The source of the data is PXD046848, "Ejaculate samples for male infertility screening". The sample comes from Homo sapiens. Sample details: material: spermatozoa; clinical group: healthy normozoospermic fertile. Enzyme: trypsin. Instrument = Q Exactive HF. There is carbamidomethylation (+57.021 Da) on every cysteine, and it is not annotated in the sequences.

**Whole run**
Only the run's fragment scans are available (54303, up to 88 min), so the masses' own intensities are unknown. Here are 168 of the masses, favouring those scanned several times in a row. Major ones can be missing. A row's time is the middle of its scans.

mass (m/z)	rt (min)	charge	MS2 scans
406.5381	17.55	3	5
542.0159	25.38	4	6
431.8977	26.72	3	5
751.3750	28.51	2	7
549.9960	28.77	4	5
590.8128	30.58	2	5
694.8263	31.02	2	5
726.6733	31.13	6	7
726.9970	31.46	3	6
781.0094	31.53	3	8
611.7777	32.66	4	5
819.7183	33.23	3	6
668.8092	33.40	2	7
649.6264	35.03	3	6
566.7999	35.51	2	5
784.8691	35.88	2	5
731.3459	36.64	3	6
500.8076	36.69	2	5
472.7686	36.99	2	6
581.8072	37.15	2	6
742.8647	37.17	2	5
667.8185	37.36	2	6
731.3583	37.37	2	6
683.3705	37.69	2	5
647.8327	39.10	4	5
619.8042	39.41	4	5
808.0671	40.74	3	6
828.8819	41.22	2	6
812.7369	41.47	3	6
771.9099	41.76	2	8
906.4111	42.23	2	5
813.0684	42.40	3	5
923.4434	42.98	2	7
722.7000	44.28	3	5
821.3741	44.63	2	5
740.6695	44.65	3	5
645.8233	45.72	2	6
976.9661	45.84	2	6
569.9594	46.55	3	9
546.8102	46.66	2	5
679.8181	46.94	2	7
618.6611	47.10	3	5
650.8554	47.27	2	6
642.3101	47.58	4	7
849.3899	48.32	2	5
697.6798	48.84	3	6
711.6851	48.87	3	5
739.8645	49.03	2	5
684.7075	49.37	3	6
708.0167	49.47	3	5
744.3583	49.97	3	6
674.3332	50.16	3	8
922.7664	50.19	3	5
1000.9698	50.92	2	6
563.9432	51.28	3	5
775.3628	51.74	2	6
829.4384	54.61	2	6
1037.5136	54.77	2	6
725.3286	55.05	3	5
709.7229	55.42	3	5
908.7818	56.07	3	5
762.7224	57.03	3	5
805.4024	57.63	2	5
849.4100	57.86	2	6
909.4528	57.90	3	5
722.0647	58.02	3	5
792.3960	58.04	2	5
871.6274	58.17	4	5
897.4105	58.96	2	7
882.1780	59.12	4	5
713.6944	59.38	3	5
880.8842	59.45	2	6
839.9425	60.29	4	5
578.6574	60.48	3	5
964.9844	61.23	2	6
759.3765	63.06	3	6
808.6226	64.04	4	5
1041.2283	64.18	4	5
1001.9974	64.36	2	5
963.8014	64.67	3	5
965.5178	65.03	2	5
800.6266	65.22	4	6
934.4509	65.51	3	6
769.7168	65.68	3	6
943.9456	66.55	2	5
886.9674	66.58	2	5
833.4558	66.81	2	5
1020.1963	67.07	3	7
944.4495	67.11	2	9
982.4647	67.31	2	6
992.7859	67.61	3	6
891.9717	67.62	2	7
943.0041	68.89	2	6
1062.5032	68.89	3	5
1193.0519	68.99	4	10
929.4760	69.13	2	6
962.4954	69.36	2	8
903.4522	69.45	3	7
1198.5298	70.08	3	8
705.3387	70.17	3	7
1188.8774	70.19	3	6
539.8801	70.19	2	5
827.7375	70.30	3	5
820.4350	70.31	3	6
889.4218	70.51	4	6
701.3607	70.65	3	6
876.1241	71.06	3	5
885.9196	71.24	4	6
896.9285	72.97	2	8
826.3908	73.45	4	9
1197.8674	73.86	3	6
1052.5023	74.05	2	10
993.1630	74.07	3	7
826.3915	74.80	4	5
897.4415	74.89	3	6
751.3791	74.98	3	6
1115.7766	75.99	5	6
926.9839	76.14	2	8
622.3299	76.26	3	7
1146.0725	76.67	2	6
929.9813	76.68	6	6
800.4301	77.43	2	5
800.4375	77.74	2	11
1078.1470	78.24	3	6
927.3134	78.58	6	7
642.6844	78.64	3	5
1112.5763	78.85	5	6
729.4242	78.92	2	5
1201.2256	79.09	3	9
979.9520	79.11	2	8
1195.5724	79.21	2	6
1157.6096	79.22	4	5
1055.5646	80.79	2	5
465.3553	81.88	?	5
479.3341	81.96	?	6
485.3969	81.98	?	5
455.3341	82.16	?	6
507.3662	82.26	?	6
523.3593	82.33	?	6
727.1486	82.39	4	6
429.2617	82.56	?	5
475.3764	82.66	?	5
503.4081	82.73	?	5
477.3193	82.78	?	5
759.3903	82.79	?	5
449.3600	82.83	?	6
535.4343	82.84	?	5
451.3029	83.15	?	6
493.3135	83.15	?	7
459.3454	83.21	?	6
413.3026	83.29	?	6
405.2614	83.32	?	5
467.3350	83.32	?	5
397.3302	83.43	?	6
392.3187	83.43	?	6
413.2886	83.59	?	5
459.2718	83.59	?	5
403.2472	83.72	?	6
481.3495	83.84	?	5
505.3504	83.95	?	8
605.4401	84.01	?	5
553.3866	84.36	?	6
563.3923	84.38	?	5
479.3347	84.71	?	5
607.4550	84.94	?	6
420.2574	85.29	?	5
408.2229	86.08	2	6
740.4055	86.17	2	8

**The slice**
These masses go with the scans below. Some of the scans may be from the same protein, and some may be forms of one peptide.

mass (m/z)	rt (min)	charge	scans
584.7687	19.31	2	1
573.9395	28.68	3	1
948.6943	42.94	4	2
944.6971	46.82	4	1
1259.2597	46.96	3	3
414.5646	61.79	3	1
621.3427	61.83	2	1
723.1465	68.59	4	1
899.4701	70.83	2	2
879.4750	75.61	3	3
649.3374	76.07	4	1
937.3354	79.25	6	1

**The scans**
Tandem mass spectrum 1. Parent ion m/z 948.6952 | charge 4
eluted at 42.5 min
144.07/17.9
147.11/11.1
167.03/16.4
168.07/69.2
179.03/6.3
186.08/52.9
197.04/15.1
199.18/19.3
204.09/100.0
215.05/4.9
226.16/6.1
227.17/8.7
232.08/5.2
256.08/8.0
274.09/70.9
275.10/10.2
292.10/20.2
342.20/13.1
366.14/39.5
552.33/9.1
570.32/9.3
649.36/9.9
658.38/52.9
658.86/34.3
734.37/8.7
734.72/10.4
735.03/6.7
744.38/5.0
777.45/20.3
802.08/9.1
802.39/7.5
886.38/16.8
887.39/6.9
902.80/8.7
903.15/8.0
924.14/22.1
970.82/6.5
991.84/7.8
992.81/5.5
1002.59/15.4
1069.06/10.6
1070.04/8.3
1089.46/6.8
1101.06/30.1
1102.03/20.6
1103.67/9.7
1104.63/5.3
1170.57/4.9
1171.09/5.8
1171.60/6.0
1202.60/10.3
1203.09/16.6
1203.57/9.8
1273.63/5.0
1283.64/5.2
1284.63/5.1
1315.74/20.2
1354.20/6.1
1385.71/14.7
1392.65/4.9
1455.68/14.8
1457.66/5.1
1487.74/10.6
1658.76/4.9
Fragment matches: none
Likeliest peptide: unassigned

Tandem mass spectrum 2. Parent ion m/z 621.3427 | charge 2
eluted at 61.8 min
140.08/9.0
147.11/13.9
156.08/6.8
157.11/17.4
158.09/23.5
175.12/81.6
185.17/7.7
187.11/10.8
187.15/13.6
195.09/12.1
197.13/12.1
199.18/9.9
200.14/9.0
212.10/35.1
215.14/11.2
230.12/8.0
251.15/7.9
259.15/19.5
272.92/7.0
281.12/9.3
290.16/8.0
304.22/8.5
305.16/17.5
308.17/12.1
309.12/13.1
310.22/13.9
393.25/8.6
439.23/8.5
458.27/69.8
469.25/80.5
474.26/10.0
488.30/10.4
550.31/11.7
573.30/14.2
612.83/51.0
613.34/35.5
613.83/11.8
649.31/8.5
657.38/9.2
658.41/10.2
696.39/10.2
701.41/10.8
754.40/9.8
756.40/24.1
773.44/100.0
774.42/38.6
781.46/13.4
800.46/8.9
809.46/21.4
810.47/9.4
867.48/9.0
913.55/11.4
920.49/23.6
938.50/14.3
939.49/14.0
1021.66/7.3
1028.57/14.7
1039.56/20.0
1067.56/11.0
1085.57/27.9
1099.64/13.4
Fragment matches: 175.12 [y1], 469.25 [y3], 754.40 [y6], 867.48 [y7], 938.50 [y8], 1085.57 [y9], 488.30 [b4], 658.41 [b6], 773.44 [b7], 920.49 [b8], 1067.56 [b9], 157.11 [y1-H2O], 158.09 [y1-NH3], 305.16 [y2-NH3], 756.40 [b7-NH3], 612.83 [precursor-NH3++]
Likeliest peptide: RFALLGDFFR
Chance of being right: 99%
Not ruled out: nothing close
Source protein: Cathelicidin antimicrobial peptide (CAMP, P49913)

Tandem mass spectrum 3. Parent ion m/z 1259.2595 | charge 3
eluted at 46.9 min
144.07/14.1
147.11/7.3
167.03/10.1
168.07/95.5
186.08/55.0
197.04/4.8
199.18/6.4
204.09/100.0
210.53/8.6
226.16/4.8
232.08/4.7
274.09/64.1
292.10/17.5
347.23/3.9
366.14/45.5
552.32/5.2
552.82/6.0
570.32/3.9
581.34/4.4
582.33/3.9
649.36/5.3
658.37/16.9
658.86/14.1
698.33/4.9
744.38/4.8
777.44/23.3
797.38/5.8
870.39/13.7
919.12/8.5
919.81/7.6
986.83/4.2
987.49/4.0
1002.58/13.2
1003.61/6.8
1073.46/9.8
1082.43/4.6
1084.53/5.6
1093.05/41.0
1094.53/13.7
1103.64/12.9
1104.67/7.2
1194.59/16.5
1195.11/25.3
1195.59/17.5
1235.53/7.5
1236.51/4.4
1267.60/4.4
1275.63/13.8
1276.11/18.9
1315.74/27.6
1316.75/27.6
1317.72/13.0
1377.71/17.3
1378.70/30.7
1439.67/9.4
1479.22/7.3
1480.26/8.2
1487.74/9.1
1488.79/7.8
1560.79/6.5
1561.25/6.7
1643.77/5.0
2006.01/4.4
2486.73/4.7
Fragment matches: none
Likeliest peptide: no peptide assigned

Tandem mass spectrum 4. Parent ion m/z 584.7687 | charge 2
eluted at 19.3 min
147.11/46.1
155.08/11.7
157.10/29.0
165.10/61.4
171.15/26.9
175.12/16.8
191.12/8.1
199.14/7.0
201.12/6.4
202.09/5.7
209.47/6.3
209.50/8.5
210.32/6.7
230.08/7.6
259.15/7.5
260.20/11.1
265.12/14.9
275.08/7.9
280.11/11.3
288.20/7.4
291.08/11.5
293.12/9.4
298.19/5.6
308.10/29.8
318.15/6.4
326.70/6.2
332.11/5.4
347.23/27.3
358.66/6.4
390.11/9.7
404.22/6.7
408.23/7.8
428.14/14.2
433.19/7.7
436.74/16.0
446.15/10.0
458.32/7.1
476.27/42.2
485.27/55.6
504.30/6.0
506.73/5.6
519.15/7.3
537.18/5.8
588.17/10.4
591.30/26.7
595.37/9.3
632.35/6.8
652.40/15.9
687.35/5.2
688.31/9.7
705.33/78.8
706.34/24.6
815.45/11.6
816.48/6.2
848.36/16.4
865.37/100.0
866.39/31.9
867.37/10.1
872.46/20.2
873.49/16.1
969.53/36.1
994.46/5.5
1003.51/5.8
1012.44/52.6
Fragment matches: 147.11 [y1], 260.20 [y2], 347.23 [y3], 476.27 [y4], 591.30 [y5], 705.33 [y6], 865.37 [y7], 433.19 [y7++], 1012.44 [y8], 506.73 [y8++], 157.10 [b2], 688.31 [y6-NH3], 848.36 [y7-NH3], 201.12 [internal SI], 275.08 [internal CN], 390.11 [internal CND], 446.15 [internal NDES], 519.15 [internal CNDE], 537.18 [internal FCND]
Likeliest peptide: GVFCNDESIK
Chance of being right: 99%
Not ruled out: nothing close
Source protein: Phospholipid phosphatase 1 (PLPP1, O14494)

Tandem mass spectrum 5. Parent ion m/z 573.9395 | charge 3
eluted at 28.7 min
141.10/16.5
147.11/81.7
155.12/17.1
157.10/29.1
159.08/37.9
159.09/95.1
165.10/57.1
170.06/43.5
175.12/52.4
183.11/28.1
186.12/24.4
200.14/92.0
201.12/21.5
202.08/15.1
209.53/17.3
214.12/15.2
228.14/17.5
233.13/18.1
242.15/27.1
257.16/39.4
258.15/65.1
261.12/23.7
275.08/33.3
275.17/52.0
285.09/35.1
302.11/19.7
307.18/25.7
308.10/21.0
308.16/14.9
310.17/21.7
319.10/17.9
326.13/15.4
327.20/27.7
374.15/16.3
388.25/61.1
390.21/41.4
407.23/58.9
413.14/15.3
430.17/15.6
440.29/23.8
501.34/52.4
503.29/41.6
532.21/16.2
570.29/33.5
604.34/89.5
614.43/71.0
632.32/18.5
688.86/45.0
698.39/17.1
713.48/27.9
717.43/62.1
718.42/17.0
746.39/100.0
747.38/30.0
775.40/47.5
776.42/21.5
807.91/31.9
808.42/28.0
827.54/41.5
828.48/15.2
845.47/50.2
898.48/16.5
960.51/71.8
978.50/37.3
Fragment matches: 147.11 [y1], 310.17 [y2], 407.23 [y3], 570.29 [y4], 698.39 [y5], 157.10 [b2]
Likeliest peptide: GVFCNDESIKYPYK
Chance of being right: 90%
Not ruled out: nothing close
Source protein: Phospholipid phosphatase 1 (PLPP1, O14494)
Probable second peptide in the scan: WDQLTLSQR (2+), giving 175.12 [y1], 302.11 [b2], 390.21 [y3], 503.29 [y4], 604.34 [y5], 960.51 [y8]

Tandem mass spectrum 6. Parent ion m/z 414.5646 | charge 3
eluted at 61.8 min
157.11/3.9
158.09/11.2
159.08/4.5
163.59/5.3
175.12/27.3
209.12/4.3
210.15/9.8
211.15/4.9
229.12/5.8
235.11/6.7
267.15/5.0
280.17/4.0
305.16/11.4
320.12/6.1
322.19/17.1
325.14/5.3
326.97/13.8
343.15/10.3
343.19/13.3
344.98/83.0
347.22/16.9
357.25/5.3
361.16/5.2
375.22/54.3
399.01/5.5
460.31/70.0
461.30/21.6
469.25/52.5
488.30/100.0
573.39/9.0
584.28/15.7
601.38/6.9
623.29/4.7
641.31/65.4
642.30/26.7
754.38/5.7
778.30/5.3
The same neutral mass as scan 2, in a different charge state and at about the same time. Recurring here: that scan's b4, y1 and y3.
Fragment matches: 175.12 [y1], 322.19 [y2], 469.25 [y3], 584.28 [y4], 641.31 [y5], 375.22 [b3], 488.30 [b4], 601.38 [b5], 157.11 [y1-H2O], 158.09 [y1-NH3], 305.16 [y2-NH3], 623.29 [y5-H2O], 347.22 [a3], 460.31 [a4], 573.39 [a5], 320.12 [internal GDF]
Likeliest peptide: RFALLGDFFR
Chance of being right: 99%
Not ruled out: nothing close
Source protein: Cathelicidin antimicrobial peptide (CAMP, P49913)

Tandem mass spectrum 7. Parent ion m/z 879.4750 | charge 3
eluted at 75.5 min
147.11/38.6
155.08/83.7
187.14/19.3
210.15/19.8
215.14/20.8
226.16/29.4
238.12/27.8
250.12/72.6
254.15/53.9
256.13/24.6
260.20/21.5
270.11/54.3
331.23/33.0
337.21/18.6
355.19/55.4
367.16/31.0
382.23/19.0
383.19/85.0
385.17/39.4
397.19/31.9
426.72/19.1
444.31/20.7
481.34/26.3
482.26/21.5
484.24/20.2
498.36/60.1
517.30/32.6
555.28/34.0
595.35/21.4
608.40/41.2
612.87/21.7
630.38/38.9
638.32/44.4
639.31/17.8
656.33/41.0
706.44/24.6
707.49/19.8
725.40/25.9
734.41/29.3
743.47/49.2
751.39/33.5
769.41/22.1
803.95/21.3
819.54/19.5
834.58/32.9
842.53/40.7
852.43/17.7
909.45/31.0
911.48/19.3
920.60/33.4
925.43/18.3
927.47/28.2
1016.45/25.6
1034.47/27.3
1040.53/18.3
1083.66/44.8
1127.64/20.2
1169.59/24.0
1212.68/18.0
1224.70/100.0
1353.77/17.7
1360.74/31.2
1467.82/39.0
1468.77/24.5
Fragment matches: 147.11 [y1], 260.20 [y2], 331.23 [y3], 444.31 [y4], 706.44 [y6], 819.54 [y7], 920.60 [y8], 1083.66 [y9], 1212.68 [y10], 1467.82 [y13], 734.41 [y13++], 155.08 [b2], 254.15 [b3], 355.19 [b4], 484.24 [b5], 555.28 [b6], 656.33 [b7], 769.41 [b8], 927.47 [b10], 1169.59 [b12], 725.40 [y13-H2O++], 638.32 [b7-H2O], 751.39 [b8-H2O], 909.45 [b10-H2O], 226.16 [a3], 187.14 [internal TI-CO], 215.14 [internal TI], 238.12 [internal PGT-H2O], 256.13 [internal PGT]
Likeliest peptide: PGVTEATITGLEPGTEYTIYVIALK
Chance of being right: 99%
Not ruled out: nothing close
Source protein: Fibronectin (FN1, P02751)

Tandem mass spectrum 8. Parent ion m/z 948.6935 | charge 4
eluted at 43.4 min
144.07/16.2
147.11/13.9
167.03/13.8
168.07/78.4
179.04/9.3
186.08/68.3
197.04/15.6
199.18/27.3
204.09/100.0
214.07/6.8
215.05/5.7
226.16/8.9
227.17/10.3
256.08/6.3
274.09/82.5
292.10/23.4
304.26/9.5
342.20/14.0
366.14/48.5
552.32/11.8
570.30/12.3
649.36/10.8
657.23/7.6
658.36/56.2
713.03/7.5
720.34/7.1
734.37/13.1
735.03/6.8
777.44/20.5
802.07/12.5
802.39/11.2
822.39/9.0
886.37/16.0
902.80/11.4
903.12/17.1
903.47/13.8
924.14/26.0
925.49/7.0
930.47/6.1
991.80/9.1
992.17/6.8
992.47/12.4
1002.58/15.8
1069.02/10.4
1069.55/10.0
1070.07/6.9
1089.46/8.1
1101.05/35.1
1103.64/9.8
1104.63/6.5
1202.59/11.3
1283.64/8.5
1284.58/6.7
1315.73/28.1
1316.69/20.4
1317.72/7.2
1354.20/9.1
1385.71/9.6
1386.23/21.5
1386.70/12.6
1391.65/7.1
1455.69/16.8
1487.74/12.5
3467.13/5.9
Fragment matches: none
Likeliest peptide: no confident match

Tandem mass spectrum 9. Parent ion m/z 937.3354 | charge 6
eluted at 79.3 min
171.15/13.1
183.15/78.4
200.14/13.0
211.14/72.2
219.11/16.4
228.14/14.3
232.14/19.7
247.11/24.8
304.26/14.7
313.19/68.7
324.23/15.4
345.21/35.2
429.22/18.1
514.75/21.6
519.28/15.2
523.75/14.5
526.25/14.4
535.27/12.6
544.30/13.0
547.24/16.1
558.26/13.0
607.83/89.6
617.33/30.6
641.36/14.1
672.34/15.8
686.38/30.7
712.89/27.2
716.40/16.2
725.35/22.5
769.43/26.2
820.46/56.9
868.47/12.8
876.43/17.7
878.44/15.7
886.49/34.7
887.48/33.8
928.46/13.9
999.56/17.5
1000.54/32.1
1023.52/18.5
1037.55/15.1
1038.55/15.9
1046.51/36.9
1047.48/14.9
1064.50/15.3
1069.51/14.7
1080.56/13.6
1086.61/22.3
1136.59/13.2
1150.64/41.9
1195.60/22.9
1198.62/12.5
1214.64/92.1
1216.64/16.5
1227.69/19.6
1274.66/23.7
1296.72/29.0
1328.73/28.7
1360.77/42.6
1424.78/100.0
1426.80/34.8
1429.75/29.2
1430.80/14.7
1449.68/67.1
Fragment matches: none
Likeliest peptide: no reliable match
Part of the spectrum fits: M[Oxidation]VTVGIVCTSPILPLPDVM[Oxidation]VLAQPTK (3+), giving 247.11 [b2], 345.21 [y3], 617.33 [b6], 716.40 [b7], 876.43 [b8], 1214.64 [y11], 1274.66 [b12], 1424.78 [y13]

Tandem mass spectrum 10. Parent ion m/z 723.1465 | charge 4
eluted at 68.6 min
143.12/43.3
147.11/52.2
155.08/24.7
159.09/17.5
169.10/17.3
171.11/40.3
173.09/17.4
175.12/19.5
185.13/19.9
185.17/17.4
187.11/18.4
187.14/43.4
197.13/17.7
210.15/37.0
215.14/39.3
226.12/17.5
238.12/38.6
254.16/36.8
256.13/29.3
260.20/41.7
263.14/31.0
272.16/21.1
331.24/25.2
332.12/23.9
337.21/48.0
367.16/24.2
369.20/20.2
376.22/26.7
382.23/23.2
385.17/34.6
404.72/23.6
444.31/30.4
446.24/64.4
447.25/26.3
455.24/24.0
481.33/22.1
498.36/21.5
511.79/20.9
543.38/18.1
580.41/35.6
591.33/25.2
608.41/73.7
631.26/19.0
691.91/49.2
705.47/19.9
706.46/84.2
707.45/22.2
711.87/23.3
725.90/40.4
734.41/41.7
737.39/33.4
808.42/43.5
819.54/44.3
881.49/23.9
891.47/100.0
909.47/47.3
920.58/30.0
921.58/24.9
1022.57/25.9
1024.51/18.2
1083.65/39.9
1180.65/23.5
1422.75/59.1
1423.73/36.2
Relative to scan 7, this peptide measures about 253.15 Da heavier. The peaks in common include scan 7's y1, y2, y3, y4, y7, y8, y9 and y13++. Shifted by that mass: scan 7's b5 to 737.39 (b7 here), b6 to 808.42 (b8 here), b7 to 909.47 (b9 here), b8 to 1022.57 (b10 here), b10 to 1180.65 (b12 here).
Fragment matches: 147.11 [y1], 260.20 [y2], 331.24 [y3], 444.31 [y4], 543.38 [y5], 706.46 [y6], 819.54 [y7], 920.58 [y8], 1083.65 [y9], 734.41 [y13++], 254.16 [b2], 737.39 [b7], 369.20 [b7++], 808.42 [b8], 404.72 [b8++], 909.47 [b9], 455.24 [b9++], 1022.57 [b10], 511.79 [b10++], 1180.65 [b12], 1422.75 [b14], 711.87 [b14++], 725.90 [y13-NH3++], 591.33 [b6-NH3], 891.47 [b9-H2O], 446.24 [b9-H2O++], 143.12 [internal GL-CO], 155.08 [internal PG], 171.11 [internal GL], 173.09 [internal AT], 185.13 [internal IA], 187.14 [internal TI-CO], 197.13 [internal TI-H2O], 215.14 [internal TI], 238.12 [internal PGT-H2O], 256.13 [internal PGT], 263.14 [internal YV], 272.16 [internal ITG], 376.22 [internal IYV]
Likeliest peptide: PRPGVTEATITGLEPGTEYTIYVIALK
Chance of being right: 99%
Not ruled out: nothing close
Source protein: Fibronectin (FN1, P02751)

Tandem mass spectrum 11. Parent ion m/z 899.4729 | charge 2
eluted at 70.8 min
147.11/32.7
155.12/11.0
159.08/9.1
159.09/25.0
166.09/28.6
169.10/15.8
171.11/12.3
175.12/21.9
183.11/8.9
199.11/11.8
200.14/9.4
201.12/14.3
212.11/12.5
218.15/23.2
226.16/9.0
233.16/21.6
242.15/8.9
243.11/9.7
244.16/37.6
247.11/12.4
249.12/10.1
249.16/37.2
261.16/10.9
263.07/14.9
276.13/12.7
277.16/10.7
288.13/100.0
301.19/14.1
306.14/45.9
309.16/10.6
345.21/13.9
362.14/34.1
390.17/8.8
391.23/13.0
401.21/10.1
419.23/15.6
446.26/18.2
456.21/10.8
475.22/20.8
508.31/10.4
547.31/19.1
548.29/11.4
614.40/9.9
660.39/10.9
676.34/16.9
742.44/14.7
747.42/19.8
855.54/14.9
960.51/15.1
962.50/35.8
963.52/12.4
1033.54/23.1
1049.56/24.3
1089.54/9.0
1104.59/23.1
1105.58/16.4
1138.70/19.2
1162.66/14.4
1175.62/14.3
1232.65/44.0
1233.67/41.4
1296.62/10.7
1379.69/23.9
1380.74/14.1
Fragment matches: 147.11 [y1], 218.15 [y2], 446.26 [y4], 547.31 [y5], 660.39 [y6], 747.42 [y7], 962.50 [y9], 1033.54 [y10], 1104.59 [y11], 1175.62 [y12], 1232.65 [y13], 1379.69 [y14], 159.08 [b2], 306.14 [b3], 419.23 [b4], 200.14 [y2-H2O], 201.12 [y2-NH3], 288.13 [b3-H2O], 401.21 [b4-H2O], 548.29 [b5-H2O], 676.34 [b7-H2O], 391.23 [a4], 249.12 [internal TF], 276.13 [internal FGA]
Likeliest peptide: GTFLFGAAASQSLTDIAK
Chance of being right: 99%
Not ruled out: nothing close
Source protein: Phospholipid phosphatase 1 (PLPP1, O14494)

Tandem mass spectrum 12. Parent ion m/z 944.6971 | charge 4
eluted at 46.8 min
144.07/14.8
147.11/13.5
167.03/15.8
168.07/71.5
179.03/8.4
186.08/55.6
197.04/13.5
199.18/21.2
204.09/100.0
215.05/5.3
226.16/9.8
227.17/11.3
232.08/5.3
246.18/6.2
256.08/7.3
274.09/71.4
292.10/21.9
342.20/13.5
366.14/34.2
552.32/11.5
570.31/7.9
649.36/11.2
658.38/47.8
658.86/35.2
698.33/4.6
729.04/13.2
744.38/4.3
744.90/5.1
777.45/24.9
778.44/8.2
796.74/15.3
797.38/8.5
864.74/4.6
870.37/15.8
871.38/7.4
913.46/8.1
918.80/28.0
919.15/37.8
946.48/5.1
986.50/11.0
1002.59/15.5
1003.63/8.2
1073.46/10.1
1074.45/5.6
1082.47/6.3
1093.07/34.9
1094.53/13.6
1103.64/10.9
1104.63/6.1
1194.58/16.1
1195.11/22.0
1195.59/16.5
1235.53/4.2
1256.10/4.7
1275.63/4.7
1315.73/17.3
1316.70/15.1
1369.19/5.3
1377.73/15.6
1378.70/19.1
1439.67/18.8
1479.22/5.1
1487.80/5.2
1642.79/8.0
Fragment matches: 147.11 [y1], 246.18 [y2], 777.45 [y7], 1002.59 [y9], 1103.64 [y10], 552.32 [y10++], 1315.73 [y12], 658.38 [y12++], 1487.80 [y14], 744.38 [y14++], 1093.07 [y20++], 729.04 [y20+++], 227.17 [b2], 342.20 [b3], 570.31 [b5], 1439.67 [b13], 1256.10 [y23-NH3++], 649.36 [b6-H2O], 1195.59 [b22-H2O++], 199.18 [a2], 144.07 [HexNAc fragment], 168.07 [HexNAc-2H2O], 186.08 [HexNAc-H2O], 204.09 [HexNAc], 274.09 [NeuAc-H2O], 292.10 [NeuAc], 366.14 [HexHexNAc], 918.80 [Y0+++], 986.50 [Y1+++], 1377.73 [Y0++], 1479.22 [Y1++], 226.16 [internal PK], 698.33 [internal PRPTMD]
Likeliest peptide: LLDLDPRPTMDGDPDTPKPVSFTVK + O-linked sugar of composition HexNAc2Hex2NeuAc1 (+1021.360 Da) (site open)
Chance of being right: 90%
Not ruled out: nothing close
Source protein: Cathelicidin antimicrobial peptide (CAMP, P49913)

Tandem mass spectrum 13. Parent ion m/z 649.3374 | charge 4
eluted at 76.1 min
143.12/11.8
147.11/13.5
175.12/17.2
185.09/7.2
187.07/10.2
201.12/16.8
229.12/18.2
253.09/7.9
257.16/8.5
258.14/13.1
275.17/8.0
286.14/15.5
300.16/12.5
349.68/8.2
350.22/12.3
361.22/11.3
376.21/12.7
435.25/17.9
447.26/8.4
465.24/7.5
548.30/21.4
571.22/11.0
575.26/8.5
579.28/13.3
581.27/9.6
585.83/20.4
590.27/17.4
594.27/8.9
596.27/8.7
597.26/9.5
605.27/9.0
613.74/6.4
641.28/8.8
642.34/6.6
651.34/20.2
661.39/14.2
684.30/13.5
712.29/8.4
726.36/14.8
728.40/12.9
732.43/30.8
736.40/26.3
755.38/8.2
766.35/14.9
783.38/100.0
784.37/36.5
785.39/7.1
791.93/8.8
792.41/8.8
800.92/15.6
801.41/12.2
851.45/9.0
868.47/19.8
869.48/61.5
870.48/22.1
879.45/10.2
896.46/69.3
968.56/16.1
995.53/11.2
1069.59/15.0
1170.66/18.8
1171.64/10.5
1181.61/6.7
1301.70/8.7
Fragment matches: none
Likeliest peptide: no confident match

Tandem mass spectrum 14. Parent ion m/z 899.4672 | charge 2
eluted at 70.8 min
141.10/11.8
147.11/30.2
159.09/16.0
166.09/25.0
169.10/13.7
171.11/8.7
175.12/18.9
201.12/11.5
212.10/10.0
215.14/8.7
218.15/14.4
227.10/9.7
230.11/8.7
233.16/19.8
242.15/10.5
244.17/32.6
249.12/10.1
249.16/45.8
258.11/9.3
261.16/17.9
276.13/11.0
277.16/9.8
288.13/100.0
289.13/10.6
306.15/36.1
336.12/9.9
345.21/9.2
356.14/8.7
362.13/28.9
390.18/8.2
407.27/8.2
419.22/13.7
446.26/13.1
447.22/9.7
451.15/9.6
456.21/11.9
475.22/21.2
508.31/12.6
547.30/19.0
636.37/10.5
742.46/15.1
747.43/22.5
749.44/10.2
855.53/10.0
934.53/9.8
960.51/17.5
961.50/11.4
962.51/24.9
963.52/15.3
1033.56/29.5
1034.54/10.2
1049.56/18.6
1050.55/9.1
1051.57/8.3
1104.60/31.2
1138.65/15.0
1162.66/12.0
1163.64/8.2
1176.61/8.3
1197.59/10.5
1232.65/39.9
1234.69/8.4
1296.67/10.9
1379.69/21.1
The same precursor as scan 11 and at about the same time. Recurring here: that scan's y2, y4, y7, y9, y10, y11, y13 and y14.
Fragment matches: 147.11 [y1], 218.15 [y2], 446.26 [y4], 547.30 [y5], 747.43 [y7], 962.51 [y9], 1033.56 [y10], 1104.60 [y11], 1232.65 [y13], 1379.69 [y14], 306.15 [b3], 419.22 [b4], 201.12 [y2-NH3], 288.13 [b3-H2O], 212.10 [internal AAS-H2O], 230.11 [internal AAS], 276.13 [internal FGA]
Likeliest peptide: GTFLFGAAASQSLTDIAK
Chance of being right: 99%
Not ruled out: nothing close
Source protein: Phospholipid phosphatase 1 (PLPP1, O14494)

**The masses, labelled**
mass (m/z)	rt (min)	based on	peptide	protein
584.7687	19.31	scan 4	GVFCNDESIK	PLPP1
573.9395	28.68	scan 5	GVFCNDESIKYPYK	PLPP1
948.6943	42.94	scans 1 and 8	unknown	-
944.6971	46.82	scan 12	LLDLDPRPTMDGDPDTPKPVSFTVK with O-linked sugar of composition HexNAc2Hex2NeuAc1 (+1021.360 Da) (unlocalised)	CAMP
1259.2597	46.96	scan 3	unknown	-
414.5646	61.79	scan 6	RFALLGDFFR	CAMP
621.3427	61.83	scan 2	RFALLGDFFR	CAMP
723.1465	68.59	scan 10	PRPGVTEATITGLEPGTEYTIYVIALK	FN1
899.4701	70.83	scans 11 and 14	GTFLFGAAASQSLTDIAK	PLPP1
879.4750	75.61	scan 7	PGVTEATITGLEPGTEYTIYVIALK	FN1
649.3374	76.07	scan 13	unknown	-
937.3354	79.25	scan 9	unknown	-

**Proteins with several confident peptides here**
- Scans 2, 6 and 12: 2 peptides of Cathelicidin antimicrobial peptide (CAMP, P49913). These scans cover residues 58-82 and 131-140 of its 170 residues.
- Scans 4, 5, 11 and 14: 3 peptides of Phospholipid phosphatase 1 (PLPP1, O14494). These scans cover residues 37-50 and 103-120 of its 284 residues.
- Scans 7 and 10: 2 peptides of Fibronectin (FN1, P02751). These scans cover residues 2042-2068 of its 2477 residues.